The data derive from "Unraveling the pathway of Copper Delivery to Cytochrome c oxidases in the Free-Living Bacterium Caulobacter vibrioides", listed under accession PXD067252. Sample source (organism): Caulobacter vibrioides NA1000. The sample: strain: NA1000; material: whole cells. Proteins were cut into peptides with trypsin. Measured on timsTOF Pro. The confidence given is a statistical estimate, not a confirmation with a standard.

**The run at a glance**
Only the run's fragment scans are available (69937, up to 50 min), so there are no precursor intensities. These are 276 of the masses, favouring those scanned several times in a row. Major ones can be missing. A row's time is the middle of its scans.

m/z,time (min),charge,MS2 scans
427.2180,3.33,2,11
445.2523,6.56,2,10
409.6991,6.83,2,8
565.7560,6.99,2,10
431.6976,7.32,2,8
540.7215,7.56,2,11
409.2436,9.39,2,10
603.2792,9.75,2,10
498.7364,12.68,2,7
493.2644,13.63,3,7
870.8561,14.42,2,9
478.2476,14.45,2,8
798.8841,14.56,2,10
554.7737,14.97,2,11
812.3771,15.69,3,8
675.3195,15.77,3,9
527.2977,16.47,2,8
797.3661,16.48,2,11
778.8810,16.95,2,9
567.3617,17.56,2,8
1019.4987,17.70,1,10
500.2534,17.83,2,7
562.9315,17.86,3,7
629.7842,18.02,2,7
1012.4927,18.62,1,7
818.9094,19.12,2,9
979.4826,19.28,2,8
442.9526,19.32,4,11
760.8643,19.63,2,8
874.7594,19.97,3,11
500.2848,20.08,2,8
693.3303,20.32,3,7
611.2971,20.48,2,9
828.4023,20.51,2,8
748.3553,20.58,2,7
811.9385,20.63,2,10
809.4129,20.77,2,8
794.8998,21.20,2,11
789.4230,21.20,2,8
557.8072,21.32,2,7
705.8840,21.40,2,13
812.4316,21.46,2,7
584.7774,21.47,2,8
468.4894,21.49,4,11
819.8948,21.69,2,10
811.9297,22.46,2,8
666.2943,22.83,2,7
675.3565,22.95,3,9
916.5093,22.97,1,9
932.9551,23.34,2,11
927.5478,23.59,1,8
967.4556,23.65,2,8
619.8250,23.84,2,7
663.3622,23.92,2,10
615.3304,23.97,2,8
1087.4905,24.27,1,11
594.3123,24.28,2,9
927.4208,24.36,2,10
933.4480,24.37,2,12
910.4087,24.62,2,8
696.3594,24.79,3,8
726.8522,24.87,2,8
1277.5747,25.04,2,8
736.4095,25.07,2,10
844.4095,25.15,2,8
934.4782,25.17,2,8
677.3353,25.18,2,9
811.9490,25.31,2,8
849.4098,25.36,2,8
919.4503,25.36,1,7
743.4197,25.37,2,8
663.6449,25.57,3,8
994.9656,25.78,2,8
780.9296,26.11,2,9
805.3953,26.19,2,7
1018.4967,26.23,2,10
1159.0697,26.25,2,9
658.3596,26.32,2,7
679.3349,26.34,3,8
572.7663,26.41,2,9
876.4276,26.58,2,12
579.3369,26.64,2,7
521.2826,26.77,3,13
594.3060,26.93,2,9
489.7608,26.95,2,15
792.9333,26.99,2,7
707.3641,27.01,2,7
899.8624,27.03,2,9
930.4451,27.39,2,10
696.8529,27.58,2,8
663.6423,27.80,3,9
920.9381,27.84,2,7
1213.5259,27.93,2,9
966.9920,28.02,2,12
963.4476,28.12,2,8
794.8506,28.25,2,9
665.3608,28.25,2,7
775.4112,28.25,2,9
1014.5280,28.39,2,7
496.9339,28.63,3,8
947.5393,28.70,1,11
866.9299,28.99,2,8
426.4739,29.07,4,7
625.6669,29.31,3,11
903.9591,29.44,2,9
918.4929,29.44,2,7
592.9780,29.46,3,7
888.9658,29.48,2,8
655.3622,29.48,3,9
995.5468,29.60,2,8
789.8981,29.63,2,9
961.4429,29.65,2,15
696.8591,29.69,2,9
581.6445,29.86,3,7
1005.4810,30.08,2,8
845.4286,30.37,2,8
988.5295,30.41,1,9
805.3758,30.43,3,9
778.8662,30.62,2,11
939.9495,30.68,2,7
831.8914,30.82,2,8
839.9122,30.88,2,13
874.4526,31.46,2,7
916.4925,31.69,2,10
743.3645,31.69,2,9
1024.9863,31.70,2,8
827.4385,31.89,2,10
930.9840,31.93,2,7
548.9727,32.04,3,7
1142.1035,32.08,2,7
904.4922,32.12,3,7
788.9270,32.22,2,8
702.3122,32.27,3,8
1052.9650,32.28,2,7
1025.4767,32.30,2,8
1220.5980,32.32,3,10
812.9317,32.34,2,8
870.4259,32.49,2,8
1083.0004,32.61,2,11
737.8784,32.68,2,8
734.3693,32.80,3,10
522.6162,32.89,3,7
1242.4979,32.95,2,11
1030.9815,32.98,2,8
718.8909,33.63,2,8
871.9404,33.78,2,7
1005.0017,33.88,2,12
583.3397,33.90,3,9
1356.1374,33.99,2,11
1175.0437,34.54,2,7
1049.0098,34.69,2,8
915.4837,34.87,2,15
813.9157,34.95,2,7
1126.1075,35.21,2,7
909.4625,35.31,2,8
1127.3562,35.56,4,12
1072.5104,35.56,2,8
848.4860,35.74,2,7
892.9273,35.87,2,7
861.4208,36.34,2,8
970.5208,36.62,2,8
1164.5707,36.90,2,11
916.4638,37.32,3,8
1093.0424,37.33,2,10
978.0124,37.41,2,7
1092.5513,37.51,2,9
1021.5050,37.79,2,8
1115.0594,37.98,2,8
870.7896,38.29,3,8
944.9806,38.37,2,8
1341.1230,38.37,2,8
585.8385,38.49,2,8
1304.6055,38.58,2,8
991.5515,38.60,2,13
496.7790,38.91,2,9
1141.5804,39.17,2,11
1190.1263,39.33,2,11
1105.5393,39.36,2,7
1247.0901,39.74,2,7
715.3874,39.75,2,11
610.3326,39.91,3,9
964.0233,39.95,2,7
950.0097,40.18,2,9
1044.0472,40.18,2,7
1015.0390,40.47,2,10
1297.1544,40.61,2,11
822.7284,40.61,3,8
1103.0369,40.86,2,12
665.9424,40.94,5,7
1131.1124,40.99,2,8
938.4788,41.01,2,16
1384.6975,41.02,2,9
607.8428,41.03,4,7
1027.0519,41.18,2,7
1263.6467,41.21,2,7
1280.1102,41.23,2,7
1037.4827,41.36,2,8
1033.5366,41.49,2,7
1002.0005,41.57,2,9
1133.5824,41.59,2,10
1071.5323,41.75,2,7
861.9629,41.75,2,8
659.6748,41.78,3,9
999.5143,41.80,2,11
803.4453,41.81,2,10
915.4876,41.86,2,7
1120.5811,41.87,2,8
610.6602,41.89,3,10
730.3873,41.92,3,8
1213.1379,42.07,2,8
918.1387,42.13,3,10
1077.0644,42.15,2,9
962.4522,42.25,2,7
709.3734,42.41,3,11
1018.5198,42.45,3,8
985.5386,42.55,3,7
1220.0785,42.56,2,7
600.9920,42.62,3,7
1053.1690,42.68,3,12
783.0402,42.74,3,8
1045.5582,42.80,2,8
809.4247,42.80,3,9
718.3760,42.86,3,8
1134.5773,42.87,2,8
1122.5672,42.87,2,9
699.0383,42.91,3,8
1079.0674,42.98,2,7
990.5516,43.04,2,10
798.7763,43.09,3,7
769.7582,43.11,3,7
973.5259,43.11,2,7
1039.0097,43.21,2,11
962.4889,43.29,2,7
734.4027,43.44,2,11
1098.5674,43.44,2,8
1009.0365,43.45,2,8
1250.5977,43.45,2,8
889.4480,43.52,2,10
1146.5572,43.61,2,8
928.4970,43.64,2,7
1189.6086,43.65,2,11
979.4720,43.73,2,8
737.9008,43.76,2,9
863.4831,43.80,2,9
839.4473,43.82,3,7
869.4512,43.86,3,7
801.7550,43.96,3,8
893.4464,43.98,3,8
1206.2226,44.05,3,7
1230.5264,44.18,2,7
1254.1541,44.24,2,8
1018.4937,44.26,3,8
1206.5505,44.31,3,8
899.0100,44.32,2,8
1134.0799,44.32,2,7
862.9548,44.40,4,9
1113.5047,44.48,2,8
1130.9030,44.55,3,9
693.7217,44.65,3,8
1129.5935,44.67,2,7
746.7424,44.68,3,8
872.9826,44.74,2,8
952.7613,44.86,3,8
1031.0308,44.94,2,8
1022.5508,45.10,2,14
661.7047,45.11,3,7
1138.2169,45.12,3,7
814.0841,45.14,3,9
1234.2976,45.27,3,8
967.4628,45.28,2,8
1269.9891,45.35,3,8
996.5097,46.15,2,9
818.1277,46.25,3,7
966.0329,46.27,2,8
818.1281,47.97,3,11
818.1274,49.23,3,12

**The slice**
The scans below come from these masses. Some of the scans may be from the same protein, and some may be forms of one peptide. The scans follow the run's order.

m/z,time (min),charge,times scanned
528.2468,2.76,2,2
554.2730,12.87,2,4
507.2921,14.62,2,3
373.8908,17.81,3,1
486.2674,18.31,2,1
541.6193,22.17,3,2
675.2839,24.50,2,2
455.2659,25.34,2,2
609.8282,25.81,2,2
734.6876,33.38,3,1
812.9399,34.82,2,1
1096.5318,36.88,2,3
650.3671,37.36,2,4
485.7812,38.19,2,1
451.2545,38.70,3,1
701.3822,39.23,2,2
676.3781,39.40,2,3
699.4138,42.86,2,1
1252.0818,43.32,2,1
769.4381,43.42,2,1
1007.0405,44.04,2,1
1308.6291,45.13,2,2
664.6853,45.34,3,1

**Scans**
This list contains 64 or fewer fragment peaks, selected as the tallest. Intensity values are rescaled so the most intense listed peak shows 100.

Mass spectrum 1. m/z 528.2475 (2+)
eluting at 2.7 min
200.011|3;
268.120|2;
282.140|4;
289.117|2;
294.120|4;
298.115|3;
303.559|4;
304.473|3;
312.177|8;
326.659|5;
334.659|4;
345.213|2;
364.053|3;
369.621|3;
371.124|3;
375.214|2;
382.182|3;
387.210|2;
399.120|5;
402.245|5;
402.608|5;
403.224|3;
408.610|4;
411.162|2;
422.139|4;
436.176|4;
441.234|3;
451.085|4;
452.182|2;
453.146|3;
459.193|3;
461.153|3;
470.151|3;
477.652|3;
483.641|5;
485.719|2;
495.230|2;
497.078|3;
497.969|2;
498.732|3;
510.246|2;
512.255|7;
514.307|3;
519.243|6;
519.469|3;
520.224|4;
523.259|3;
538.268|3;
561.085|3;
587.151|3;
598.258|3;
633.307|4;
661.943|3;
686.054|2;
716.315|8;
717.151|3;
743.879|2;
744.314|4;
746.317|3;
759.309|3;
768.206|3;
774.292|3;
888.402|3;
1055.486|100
Peak labels:
312.18,y2 +HR
512.26,y4 +AE
744.31,b6
495.23,y4-17
598.26,b5-17
519.24,p-18(2+)
1055.49,p
Peptide candidates:
* EREEAEHR, probability 85%
* anything else, probability 15%
From: Methyl-accepting chemotaxis protein (CCNA_02402, A0A0H3CAJ9)

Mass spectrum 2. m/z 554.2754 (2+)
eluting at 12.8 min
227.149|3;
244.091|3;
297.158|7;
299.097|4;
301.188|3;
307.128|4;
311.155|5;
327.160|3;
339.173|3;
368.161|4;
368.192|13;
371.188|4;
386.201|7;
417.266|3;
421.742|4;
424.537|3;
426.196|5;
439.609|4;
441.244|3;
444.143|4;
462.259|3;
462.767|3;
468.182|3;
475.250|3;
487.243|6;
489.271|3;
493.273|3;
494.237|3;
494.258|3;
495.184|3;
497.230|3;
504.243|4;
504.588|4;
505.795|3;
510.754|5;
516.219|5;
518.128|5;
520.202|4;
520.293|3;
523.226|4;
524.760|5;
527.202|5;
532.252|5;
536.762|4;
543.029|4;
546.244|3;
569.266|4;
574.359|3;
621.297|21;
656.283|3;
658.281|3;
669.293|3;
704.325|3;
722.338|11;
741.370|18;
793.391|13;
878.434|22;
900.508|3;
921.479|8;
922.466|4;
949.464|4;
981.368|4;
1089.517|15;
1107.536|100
Peak labels:
621.30,y5
311.16,y5(2+)
722.34,y6 +T
793.39,y7 +A
921.48,y8 +K
386.20,b4
487.24,b5 +T
704.33,y6-18
297.16,b3-18
368.19,b4-18
1107.54,p
301.19,int KAT
Peptide candidates:
* ADKATPGEYR, probability 90%
From: GTPase Era (era, B8H630)

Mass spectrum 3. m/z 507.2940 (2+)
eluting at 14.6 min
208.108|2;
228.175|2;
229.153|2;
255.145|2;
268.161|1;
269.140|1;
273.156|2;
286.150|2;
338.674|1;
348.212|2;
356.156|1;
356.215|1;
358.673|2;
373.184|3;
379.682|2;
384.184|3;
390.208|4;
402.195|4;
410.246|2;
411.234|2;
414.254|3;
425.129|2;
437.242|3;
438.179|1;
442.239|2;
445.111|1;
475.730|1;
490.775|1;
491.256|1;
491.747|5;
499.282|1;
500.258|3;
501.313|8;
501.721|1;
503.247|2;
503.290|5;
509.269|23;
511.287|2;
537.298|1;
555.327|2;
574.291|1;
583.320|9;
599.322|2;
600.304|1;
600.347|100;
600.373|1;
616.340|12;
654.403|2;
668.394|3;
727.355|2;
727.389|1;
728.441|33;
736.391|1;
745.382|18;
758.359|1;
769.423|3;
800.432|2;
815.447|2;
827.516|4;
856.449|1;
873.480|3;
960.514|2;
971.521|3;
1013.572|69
Peak labels:
390.21,y3 +SQR
503.29,y4 +L
600.35,y5 +P
728.44,y6 +K
827.52,y7 +V
414.25,y7(2+)
511.29,b5
286.15,y2-17
373.18,y3-17
583.32,y5-17
356.22,y6-17(2+)
411.23,b8-18(2+)
1013.57,p
Peptide candidates:
* GEVKPLSQR, probability 90%
From: Bifunctional NAD(P)H-hydrate repair enzyme (nnrE, A0A0H3C9N6)

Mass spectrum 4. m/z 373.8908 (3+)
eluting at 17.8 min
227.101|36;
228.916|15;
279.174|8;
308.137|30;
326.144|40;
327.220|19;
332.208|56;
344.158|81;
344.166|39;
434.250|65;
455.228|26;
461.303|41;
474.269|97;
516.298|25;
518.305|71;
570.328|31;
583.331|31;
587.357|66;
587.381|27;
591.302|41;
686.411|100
Peak labels:
474.27,y4
587.36,y5 +L
686.41,y6 +V
434.25,b4
344.16,y3-17
570.33,y5-17
516.30,b5-17
518.31,int PAHVL
Peptide candidates:
* KPAHVLIEGR, probability 90%
From: Bifunctional NAD(P)H-hydrate repair enzyme (nnrE, A0A0H3C9N6)

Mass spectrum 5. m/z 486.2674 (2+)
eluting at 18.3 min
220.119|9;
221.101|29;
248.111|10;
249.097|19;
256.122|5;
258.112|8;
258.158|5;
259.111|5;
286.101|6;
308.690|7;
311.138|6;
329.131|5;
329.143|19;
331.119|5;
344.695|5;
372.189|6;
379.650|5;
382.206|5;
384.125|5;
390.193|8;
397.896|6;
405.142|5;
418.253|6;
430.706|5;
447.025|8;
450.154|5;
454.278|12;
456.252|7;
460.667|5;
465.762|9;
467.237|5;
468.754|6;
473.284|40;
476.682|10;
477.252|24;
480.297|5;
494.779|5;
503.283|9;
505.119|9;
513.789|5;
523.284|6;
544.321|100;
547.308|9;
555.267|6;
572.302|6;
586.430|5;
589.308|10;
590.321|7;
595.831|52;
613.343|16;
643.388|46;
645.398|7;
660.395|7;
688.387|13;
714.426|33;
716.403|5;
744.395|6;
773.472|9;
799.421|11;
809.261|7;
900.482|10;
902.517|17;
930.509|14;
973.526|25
Peak labels:
473.28,y4
544.32,y5 +A
643.39,y6 +V
714.43,y7 +A
900.48,y9 +GE
258.11,b3 +AGE
329.14,b4 +A
456.25,y4-17
311.14,b4-18
Peptide candidates:
* AGEAVAQAVR, probability 99%
From: Bifunctional NAD(P)H-hydrate repair enzyme (nnrE, A0A0H3C9N6)

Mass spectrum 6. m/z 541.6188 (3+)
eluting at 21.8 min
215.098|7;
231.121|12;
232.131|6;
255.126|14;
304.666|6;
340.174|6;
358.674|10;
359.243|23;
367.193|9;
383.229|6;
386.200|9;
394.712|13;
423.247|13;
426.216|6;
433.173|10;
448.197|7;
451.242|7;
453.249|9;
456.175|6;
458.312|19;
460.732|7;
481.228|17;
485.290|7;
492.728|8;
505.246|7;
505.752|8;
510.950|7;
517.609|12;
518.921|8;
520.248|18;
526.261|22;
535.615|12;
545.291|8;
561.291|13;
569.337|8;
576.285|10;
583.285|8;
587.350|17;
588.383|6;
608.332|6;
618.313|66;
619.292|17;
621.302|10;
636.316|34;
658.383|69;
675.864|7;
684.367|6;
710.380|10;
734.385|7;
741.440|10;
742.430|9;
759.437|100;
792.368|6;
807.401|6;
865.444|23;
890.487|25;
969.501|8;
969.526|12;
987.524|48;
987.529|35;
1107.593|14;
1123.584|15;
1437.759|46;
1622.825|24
Peak labels:
359.24,y3 +ALR
458.31,y4 +V
587.35,y5 +E
658.38,y6 +A
759.44,y7 +T
890.49,y8 +M
987.53,y9 +P
1437.76,y13
636.32,b6
367.19,b7(2+) +P
583.29,b11(2+)
569.34,y5-18
969.53,y9-18
710.38,y13-18(2+)
618.31,b6-18
619.29,b6-17
358.67,b7-17(2+)
535.62,p-18(3+)
433.17,int MTAE
451.24,int ANKH
Peptide candidates:
* GQANKHPMTAEVALR, probability 99%
From: Phosphoglucosamine mutase (glmM, B8GXK7)

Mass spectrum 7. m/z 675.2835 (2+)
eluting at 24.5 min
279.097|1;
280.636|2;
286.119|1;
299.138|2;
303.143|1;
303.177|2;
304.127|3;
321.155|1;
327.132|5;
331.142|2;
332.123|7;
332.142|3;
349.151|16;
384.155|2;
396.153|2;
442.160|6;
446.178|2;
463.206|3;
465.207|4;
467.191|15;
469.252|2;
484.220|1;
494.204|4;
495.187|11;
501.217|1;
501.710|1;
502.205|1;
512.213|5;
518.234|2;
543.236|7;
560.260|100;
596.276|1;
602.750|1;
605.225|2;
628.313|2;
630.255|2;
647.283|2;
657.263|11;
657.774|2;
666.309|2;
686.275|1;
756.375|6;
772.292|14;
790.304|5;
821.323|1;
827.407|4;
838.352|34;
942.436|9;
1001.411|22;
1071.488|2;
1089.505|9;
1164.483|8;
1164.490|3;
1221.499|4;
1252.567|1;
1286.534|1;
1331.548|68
Peak labels:
303.18,y2 +QR
463.21,y3 +C(+57.02)
560.26,y4 +P
838.35,y6 +YD
1001.41,y7 +Y
501.22,y7(2+)
1164.48,y8 +Y
1221.50,y9 +G
349.15,b3 +QGY
512.21,b4 +Y
790.30,b6 +YD
446.18,y3-17
543.24,y4-17
821.32,y6-17
331.14,b3-18
332.12,b3-17
494.20,b4-18
495.19,b4-17
657.26,b5-18
772.29,b6-18
321.16,a3
484.22,a4
279.10,int YD
299.14,int YY-28
327.13,int YY
384.16,int GYY
442.16,int YYD
605.23,int YYYD
Peptide candidates:
* QGYYYDPC(+57.02)QR, probability 99%
From: 17 kDa surface antigen (CCNA_01386, A0A0H3C987)

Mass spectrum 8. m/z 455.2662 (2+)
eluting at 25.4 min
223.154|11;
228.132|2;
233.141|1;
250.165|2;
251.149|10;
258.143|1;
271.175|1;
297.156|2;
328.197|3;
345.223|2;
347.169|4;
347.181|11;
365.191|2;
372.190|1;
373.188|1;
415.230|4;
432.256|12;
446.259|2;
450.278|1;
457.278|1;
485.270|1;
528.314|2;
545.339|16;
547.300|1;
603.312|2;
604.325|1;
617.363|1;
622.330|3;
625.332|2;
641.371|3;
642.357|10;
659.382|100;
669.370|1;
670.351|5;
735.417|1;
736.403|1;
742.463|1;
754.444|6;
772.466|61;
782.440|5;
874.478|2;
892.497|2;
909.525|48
Peak labels:
345.22,y3 +GLR
432.26,y4 +S
545.34,y5 +L
659.38,y6 +N
772.47,y7 +L
251.15,b2 +HL
365.19,b3 +N
622.33,b6 +LSG
735.42,b7 +L
271.18,y2-17
328.20,y3-17
415.23,y4-17
528.31,y5-17
641.37,y6-18
642.36,y6-17
233.14,b2-18
347.18,b3-18
547.30,b5-18
223.15,a2
446.26,p-18(2+)
909.53,p
228.13,int LN
258.14,int LSG
372.19,int NLSG
Peptide candidates:
* HLNLSGLR, probability 99%
From: Phosphoglucosamine mutase (glmM, B8GXK7)

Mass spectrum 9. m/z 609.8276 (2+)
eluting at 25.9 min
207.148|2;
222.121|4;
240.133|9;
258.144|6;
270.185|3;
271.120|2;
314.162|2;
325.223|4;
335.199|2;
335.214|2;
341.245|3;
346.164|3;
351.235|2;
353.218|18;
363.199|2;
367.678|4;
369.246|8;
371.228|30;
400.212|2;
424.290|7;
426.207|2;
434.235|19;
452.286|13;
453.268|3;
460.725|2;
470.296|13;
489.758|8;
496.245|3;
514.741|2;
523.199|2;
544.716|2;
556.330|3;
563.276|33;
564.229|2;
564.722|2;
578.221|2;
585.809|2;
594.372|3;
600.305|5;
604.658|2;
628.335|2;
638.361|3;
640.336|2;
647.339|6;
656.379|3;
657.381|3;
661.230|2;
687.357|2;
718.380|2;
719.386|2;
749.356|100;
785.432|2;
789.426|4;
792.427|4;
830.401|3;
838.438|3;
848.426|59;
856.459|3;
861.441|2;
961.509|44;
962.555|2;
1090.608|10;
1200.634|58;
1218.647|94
Peak labels:
363.20,y3 +STR
434.24,y4 +A
563.28,y5 +E
749.36,y6 +W
848.43,y7 +V
961.51,y8 +L
258.14,b2 +EK
371.23,b3 +L
470.30,b4 +V
656.38,b5 +W
856.46,b7 +EA
240.13,b2-18
353.22,b3-18
452.29,b4-18
453.27,b4-17
638.36,b5-18
838.44,b7-18
1218.65,p
Peptide candidates:
* EKLVWEASTR, probability 99%
From: Ribose-5-phosphate isomerase A (rpiA, B8GYT0)

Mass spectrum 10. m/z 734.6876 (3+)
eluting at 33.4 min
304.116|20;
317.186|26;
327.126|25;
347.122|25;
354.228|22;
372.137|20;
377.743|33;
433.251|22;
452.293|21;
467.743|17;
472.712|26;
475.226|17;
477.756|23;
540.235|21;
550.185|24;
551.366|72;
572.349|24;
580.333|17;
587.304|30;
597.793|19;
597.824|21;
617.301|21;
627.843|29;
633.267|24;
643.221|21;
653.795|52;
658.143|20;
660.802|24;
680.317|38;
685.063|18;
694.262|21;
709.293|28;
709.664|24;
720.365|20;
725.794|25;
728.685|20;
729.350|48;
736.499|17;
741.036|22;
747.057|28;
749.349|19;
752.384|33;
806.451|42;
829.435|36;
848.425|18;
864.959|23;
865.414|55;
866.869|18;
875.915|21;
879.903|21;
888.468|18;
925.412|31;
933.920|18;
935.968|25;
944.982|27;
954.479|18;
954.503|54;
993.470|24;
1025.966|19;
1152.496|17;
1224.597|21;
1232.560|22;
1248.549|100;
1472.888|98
Peak labels:
865.41,y9
1248.55,y13
925.41,y18(2+)
452.29,b4
551.37,b5 +V
954.50,b8 +WC(+57.02)G
477.76,b8(2+)
866.87,y17-18(2+)
660.80,b12-17(2+)
728.69,p-18(3+)
Peptide candidates:
* RPVVVWC(+57.02)GPGDNGGDGYVAAR, probability 90%
From: Bifunctional NAD(P)H-hydrate repair enzyme (nnrE, A0A0H3C9N6)

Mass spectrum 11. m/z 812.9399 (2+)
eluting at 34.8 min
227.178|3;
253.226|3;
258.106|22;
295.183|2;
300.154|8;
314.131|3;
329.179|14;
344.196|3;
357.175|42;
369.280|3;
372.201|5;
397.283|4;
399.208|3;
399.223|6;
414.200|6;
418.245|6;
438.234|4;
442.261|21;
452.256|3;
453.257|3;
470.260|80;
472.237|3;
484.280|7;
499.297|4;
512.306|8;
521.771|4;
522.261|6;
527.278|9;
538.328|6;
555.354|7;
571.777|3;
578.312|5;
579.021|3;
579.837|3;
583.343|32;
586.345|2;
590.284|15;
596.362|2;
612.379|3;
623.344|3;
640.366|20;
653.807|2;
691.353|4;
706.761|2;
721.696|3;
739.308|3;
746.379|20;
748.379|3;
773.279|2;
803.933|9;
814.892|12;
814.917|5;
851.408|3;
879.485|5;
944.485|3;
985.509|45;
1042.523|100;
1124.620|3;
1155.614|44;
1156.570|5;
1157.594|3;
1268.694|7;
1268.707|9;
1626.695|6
Peak labels:
418.25,y4
590.28,y6 +GD
746.38,y8 +GV
985.51,y11 +PAA
1042.52,y12 +G
521.77,y12(2+)
1155.61,y13 +I
578.31,y13(2+)
1268.69,y14 +I
258.11,b3 +ADA
357.18,b4 +V
470.26,b5 +I
583.34,b6 +I
640.37,b7 +G
879.49,b10 +PAA
452.26,b5-18
329.18,a4
803.93,p-18(2+)
397.28,int AVII
399.22,int DAVI
Peptide candidates:
* ADAVIIGPAAGVGDATAR, probability 90%
From: Bifunctional NAD(P)H-hydrate repair enzyme (nnrE, A0A0H3C9N6)

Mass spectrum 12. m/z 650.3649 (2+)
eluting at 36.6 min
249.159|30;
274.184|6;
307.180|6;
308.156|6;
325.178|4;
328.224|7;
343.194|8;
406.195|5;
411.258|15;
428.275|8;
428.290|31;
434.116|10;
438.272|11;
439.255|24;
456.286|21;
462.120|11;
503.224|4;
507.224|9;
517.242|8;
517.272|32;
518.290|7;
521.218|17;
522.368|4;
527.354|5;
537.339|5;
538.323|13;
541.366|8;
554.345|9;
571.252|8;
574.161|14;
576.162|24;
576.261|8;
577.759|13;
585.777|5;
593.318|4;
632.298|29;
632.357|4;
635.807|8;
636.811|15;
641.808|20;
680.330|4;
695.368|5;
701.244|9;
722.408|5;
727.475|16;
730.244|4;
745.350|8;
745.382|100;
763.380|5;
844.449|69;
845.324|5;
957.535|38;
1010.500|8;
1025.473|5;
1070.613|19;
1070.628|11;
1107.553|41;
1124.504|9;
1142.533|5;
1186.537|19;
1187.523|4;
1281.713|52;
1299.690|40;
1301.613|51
Peak labels:
274.18,y2 +VR
517.27,y5 +GGE
632.30,y6 +D
745.38,y7 +I
844.45,y8 +V
957.54,y9 +L
1070.61,y10 +L
343.19,b3 +QTL
438.27,b4-18
439.26,b4-17
537.34,b5-18
538.32,b5-17
328.22,int TLL
Peptide candidates:
* QTLLVIDGGEVR, probability 99%
From: DNA (cytosine-5-)-methyltransferase (CCNA_03741, A0A0H3CFS9)

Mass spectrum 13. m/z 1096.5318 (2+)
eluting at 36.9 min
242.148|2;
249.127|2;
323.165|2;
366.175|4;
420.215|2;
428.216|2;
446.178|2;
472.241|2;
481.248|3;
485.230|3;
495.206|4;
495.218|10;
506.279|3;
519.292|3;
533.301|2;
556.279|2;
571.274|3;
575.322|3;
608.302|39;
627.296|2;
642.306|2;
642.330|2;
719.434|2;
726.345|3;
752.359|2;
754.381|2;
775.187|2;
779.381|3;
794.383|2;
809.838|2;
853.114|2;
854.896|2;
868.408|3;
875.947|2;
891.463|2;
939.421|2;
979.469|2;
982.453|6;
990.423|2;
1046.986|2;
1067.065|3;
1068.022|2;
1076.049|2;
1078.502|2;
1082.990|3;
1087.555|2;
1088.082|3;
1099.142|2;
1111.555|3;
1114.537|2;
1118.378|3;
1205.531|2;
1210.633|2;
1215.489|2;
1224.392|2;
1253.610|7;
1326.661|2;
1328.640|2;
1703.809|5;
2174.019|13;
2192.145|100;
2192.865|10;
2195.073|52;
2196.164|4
Peak labels:
752.36,y6
982.45,y8 +ET
1253.61,y11 +ATV
627.30,y11(2+)
1046.99,y18(2+)
366.18,b3 +VHE
495.22,b4 +E
608.30,b5 +L
868.41,b7 +PY
1111.56,b10 +AAT
556.28,b10(2+)
1210.63,b11 +V
Peptide candidates:
* VHEELPYAATVETTAFEER, probability 99%
From: GTPase Era (era, B8H630)

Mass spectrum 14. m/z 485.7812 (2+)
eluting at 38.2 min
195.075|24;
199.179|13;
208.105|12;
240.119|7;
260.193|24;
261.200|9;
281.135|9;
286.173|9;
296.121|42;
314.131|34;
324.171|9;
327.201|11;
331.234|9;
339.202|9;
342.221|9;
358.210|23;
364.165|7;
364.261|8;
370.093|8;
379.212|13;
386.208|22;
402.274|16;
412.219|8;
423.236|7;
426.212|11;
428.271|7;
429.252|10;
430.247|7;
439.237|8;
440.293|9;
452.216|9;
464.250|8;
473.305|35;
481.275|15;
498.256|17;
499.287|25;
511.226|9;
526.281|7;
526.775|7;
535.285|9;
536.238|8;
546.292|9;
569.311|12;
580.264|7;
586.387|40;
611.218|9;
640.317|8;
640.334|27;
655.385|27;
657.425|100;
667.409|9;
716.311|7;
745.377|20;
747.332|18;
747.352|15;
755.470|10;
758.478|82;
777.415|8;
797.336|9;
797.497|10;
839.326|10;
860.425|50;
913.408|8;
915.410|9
Peak labels:
260.19,y2 +LK
331.23,y3 +A
402.27,y4 +A
473.31,y5 +A
586.39,y6 +L
657.43,y7 +A
758.48,y8 +T
428.27,y9(2+) +P
314.13,b3 +DPT
498.26,b5 +AL
640.33,b7 +AA
195.08,b2-18
296.12,b3-18
327.20,int ALAA
Peptide candidates:
* DPTALAAALK, probability 99%
From: Ribose-5-phosphate isomerase A (rpiA, B8GYT0)

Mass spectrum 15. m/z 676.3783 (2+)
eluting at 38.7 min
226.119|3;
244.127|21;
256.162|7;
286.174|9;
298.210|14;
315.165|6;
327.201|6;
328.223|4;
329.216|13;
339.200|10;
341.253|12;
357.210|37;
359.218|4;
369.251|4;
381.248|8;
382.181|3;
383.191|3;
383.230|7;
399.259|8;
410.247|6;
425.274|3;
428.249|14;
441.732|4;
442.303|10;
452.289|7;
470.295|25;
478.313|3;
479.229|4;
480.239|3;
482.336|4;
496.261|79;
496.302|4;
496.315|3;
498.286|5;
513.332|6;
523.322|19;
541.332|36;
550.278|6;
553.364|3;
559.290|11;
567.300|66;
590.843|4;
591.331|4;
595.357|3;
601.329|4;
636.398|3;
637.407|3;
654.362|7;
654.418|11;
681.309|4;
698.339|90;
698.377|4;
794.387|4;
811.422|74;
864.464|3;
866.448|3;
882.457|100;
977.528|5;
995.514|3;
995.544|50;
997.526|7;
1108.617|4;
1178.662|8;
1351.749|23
Peak labels:
496.26,y4
567.30,y5 +A
698.34,y6 +M
811.42,y7 +L
882.46,y8 +A
441.73,y8(2+)
995.54,y9 +L
1108.62,y10 +L
244.13,b3 +TAA
357.21,b4 +L
470.30,b5 +L
541.33,b6 +A
654.42,b7 +L
382.18,y3-17
479.23,y4-17
550.28,y5-17
681.31,y6-17
794.39,y7-17
977.53,y9-18
226.12,b3-18
339.20,b4-18
452.29,b5-18
523.32,b6-18
636.40,b7-18
329.22,a4
442.30,a5
1351.75,p
256.16,int AAL
298.21,int ALL
369.25,int AALL
Peptide candidates:
* TAALLALMAPSHR, probability 99%
From: DNA (cytosine-5-)-methyltransferase (CCNA_03741, A0A0H3CFS9)

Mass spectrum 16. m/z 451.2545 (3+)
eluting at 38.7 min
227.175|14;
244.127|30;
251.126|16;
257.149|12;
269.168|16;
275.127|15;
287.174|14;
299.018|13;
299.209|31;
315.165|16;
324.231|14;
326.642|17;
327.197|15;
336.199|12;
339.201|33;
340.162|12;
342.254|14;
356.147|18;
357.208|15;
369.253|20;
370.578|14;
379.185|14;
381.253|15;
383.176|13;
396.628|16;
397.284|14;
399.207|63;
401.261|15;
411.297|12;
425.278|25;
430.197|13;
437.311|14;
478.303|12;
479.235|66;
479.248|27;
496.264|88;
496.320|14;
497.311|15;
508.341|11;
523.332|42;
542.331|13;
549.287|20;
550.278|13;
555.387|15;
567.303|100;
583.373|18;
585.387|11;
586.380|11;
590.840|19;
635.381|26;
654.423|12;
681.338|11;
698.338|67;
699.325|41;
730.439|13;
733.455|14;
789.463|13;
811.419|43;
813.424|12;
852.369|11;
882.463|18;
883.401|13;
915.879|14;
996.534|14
The same neutral mass as scan 15, in a different charge state and at about the same time. Recurring here: scan 15's b3, b4, b7, y4, y5, y6, y7 and y8.
Peak labels:
399.21,y3 +SHR
496.26,y4 +P
567.30,y5 +A
698.34,y6 +M
811.42,y7 +L
882.46,y8 +A
244.13,b3 +TAA
357.21,b4 +L
654.42,b7 +LAL
479.24,y4-17
549.29,y5-18
550.28,y5-17
339.20,b4-18
523.33,b6-18
227.18,int LL
411.30,int LLAL
Peptide candidates:
* TAALLALMAPSHR, probability 99%
From: DNA (cytosine-5-)-methyltransferase (CCNA_03741, A0A0H3CFS9)

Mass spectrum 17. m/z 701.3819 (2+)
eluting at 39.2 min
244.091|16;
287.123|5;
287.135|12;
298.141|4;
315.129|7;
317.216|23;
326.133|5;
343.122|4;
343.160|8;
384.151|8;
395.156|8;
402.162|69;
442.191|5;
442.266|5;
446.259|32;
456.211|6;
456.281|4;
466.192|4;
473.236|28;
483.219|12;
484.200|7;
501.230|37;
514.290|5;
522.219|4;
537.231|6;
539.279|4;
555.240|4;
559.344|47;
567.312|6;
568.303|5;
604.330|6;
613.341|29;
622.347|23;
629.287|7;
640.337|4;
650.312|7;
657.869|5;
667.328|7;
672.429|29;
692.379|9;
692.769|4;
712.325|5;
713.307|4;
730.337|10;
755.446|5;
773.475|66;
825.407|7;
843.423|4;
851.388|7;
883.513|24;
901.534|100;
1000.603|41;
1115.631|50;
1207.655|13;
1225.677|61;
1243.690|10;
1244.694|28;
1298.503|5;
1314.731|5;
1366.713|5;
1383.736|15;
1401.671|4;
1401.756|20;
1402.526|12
Peak labels:
317.22,y3 +GLK
446.26,y4 +E
559.34,y5 +I
672.43,y6 +I
773.48,y7 +T
901.53,y8 +Q
1000.60,y9 +V
1115.63,y10 +D
1243.69,y11 +Q
622.35,y11(2+)
1314.73,y12 +A
657.87,y12(2+)
287.14,b3 +SAQ
402.16,b4 +D
501.23,b5 +V
629.29,b6 +Q
730.34,b7 +T
843.42,b8 +I
442.27,y8-18(2+)
1225.68,y11-18
613.34,y11-18(2+)
384.15,b4-18
483.22,b5-18
484.20,b5-17
712.33,b7-18
713.31,b7-17
825.41,b8-18
473.24,a5
692.38,p-18(2+)
1401.76,p
244.09,int QD
315.13,int AQD
343.16,int QDV
456.28,int QTII
Peptide candidates:
* SAQDVQTIIEGLK, probability 99%
From: GTPase Era (era, B8H630)

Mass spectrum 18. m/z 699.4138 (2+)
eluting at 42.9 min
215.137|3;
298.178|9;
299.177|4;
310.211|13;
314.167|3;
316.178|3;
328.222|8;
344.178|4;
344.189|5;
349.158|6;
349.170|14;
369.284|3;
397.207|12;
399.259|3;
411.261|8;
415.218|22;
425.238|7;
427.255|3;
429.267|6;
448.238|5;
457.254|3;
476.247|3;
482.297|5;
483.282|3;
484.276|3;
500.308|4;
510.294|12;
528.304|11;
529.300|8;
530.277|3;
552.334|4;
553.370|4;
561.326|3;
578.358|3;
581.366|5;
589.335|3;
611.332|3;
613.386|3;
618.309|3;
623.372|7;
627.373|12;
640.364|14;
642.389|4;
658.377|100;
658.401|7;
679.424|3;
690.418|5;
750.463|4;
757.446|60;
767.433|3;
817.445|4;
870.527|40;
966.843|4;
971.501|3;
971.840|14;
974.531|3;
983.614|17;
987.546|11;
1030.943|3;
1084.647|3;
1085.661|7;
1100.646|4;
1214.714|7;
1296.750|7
Peak labels:
349.17,y3 +DSK
448.24,y4 +V
561.33,y5 +L
658.38,y6 +P
757.45,y7 +V
870.53,y8 +L
983.61,y9 +L
1084.65,y10 +T
314.17,b3 +LAE
415.22,b4 +T
528.30,b5 +L
640.36,y6-18
427.26,y8-17(2+)
397.21,b4-18
510.29,b5-18
623.37,b6-18
500.31,a5
690.42,p-18(2+)
215.14,int TL
310.21,int LVP
328.22,int TLL
425.24,int PLVD
Peptide candidates:
* LAETLLVPLVDSK, probability 99%
From: DNA (cytosine-5-)-methyltransferase (CCNA_03741, A0A0H3CFS9)

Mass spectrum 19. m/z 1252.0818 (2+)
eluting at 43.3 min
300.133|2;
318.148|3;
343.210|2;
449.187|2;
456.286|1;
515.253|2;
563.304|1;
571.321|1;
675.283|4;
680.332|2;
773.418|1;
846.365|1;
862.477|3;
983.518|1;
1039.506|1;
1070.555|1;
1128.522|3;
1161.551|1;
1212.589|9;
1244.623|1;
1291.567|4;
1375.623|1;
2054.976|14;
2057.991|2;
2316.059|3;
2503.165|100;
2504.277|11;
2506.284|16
Peak labels:
343.21,y3 +PAR
456.29,y4 +L
571.32,y5 +D
1212.59,y11
1375.62,y12 +Y
2054.98,y18
318.15,b3 +VSM
449.19,b4 +M
675.28,b6 +PE
1128.52,b10
1291.57,b11 +Y
300.13,b3-18
2503.17,p
Peptide candidates:
* VSMMPEGPWLYPEDQTADLPAR, probability 90%
From: GTPase Era (era, B8H630)

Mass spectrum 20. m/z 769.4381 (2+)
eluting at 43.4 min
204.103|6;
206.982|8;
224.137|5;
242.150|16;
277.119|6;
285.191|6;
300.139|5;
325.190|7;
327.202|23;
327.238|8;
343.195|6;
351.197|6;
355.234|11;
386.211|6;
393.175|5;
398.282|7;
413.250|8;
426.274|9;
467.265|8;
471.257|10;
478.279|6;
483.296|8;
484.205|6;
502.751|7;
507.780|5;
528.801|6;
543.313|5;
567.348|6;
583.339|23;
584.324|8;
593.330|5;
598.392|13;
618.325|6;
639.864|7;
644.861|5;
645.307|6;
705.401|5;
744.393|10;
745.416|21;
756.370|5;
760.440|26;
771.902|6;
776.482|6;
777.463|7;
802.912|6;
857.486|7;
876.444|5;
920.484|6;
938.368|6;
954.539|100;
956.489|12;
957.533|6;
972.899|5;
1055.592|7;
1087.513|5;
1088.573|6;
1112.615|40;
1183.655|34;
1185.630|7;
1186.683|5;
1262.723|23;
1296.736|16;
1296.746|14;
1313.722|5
Peak labels:
857.49,y7
954.54,y8 +P
1055.59,y9 +T
1112.62,y10 +G
1183.66,y11 +A
1296.74,y12 +L
242.15,b3 +AAV
355.23,b4 +L
426.27,b5 +A
483.30,b6 +G
639.86,y12-18(2+)
224.14,b3-18
327.24,a4
760.44,p-18(2+)
Peptide candidates:
* AAVLAGTPIPVLMER, probability 99%
From: Bifunctional NAD(P)H-hydrate repair enzyme (nnrE, A0A0H3C9N6)

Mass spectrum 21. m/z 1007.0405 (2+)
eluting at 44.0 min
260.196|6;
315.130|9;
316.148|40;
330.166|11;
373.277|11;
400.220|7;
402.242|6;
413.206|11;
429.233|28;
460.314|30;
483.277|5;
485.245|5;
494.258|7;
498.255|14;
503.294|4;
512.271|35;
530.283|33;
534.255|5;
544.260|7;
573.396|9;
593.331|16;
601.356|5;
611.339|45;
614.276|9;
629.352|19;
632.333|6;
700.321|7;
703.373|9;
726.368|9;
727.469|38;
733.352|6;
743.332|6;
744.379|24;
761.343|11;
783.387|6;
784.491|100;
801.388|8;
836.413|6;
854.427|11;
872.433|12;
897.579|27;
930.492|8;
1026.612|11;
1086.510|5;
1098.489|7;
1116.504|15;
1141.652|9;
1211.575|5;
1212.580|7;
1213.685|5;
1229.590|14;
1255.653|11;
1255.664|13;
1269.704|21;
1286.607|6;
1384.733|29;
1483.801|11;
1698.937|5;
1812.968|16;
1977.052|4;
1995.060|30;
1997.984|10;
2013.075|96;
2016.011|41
Peak labels:
260.20,y2 +IK
373.28,y3 +L
460.31,y4 +S
573.40,y5 +L
727.47,y7 +PG
784.49,y8 +G
897.58,y9 +I
1026.61,y10 +E
1141.65,y11 +D
1269.70,y13 +GA
1384.73,y14 +D
1483.80,y15 +V
1812.97,y18 +DLT
316.15,b3 +TVD
429.23,b4 +L
530.28,b5 +T
629.35,b6 +V
744.38,b7 +D
801.39,b8 +G
872.43,b9 +A
1116.50,b11 +DE
1229.59,b12 +I
1286.61,b13 +G
512.27,b5-18
611.34,b6-18
726.37,b7-18
783.39,b8-18
854.43,b9-18
1098.49,b11-18
1211.58,b12-18
601.36,a6
2013.08,p
330.17,int DLT
1212.58,b12-18+i
Peptide candidates:
* TVDLTVDGADEIGPGLSLIK, probability 99%
From: Ribose-5-phosphate isomerase A (rpiA, B8GYT0)

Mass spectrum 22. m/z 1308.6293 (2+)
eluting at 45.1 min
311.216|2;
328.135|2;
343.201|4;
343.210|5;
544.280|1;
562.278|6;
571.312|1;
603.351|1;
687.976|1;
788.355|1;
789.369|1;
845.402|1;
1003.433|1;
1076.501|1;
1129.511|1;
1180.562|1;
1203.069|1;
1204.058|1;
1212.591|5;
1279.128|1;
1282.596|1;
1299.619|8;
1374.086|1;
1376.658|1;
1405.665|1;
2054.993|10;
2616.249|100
Against scan 19, this peptide measures about 113.10 Da heavier. The peaks in common include scan 19's y3, y5, y11 and y18. Shifted by that mass: scan 19's b4 to 562.28 (b5 here).
Peak labels:
343.21,y3 +PAR
571.31,y5 +DL
1212.59,y11
2054.99,y18
562.28,b5
788.36,b7 +PE
845.40,b8 +G
1299.62,p-18(2+)
2616.25,p
Peptide candidates:
* LVSMMPEGPWLYPEDQTADLPAR, probability 90%
From: GTPase Era (era, B8H630)

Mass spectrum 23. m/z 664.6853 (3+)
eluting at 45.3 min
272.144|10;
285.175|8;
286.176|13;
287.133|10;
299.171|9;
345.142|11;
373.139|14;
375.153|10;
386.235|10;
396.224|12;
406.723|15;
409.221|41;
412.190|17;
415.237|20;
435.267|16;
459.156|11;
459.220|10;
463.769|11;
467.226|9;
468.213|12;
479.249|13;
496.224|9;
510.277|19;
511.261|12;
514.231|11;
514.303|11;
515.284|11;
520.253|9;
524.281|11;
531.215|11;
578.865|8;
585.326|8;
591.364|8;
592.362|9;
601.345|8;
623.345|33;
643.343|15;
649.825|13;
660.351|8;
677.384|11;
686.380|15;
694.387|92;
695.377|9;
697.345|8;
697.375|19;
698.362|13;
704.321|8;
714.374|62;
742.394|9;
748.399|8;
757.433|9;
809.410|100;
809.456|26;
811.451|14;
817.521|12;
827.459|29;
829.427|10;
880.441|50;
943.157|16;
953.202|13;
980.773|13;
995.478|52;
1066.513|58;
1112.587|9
Peak labels:
409.22,y3 +SFR
510.28,y4 +T
623.35,y5 +L
694.39,y6 +A
809.41,y7 +D
880.44,y8 +A
995.48,y9 +D
1066.51,y10 +A
286.18,b3 +ALT
515.28,b5 +QT
643.34,b7 +GA
714.37,b8 +A
827.46,b9 +L
1112.59,b12 +VAD
396.22,b4-18
697.35,b8-17
809.46,b9-18
686.38,a8
287.13,int QTG
Peptide candidates:
* ALTQTGAALVADADALTSFR, probability 99%
From: Bifunctional NAD(P)H-hydrate repair enzyme (nnrE, A0A0H3C9N6)

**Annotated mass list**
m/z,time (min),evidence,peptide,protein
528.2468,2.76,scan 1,EREEAEHR,Methyl-accepting chemotaxis protein (A0A0H3CAJ9)
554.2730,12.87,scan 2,ADKATPGEYR,era
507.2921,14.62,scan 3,GEVKPLSQR,nnrE
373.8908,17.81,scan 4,KPAHVLIEGR,nnrE
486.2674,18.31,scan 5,AGEAVAQAVR,nnrE
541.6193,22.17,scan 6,GQANKHPMTAEVALR,glmM
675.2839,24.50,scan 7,QGYYYDPC(+57.02)QR,17 kDa surface antigen (A0A0H3C987)
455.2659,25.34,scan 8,HLNLSGLR,glmM
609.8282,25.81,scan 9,EKLVWEASTR,rpiA
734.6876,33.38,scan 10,RPVVVWC(+57.02)GPGDNGGDGYVAAR,nnrE
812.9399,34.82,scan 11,ADAVIIGPAAGVGDATAR,nnrE
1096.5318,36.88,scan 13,VHEELPYAATVETTAFEER,era
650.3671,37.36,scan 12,QTLLVIDGGEVR,DNA (cytosine-5-)-methyltransferase (A0A0H3CFS9)
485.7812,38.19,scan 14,DPTALAAALK,rpiA
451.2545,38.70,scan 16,TAALLALMAPSHR,DNA (cytosine-5-)-methyltransferase (A0A0H3CFS9)
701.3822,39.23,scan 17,SAQDVQTIIEGLK,era
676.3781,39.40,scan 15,TAALLALMAPSHR,DNA (cytosine-5-)-methyltransferase (A0A0H3CFS9)
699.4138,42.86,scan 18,LAETLLVPLVDSK,DNA (cytosine-5-)-methyltransferase (A0A0H3CFS9)
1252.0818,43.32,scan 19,VSMMPEGPWLYPEDQTADLPAR,era
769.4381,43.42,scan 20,AAVLAGTPIPVLMER,nnrE
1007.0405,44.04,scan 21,TVDLTVDGADEIGPGLSLIK,rpiA
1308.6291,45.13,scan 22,LVSMMPEGPWLYPEDQTADLPAR,era
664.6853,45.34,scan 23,ALTQTGAALVADADALTSFR,nnrE

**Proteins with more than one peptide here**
- Scans 2, 13, 17, 19 and 22: 5 peptides of GTPase Era (era, B8H630). These scans cover residues 107-129, 184-206 and 221-239 of its 316 residues.
- Scans 3, 4, 5, 10, 11, 20 and 23: 7 peptides of Bifunctional NAD(P)H-hydrate repair enzyme (nnrE, A0A0H3C9N6). These scans cover residues 17-41, 47-67, 98-106, 178-187, 300-317 and 321-340 of its 483 residues.
- Scans 6 and 8: 2 peptides of Phosphoglucosamine mutase (glmM, B8GXK7). These scans cover residues 14-28 and 173-180 of its 448 residues.
- Scans 9, 14 and 21: 3 peptides of Ribose-5-phosphate isomerase A (rpiA, B8GYT0). These scans cover residues 75-94, 103-112 and 187-196 of its 227 residues.
- Scans 12, 15, 16 and 18: 3 peptides of DNA (cytosine-5-)-methyltransferase (CCNA_03741, A0A0H3CFS9). These scans cover residues 239-251, 300-311 and 355-367 of its 374 residues.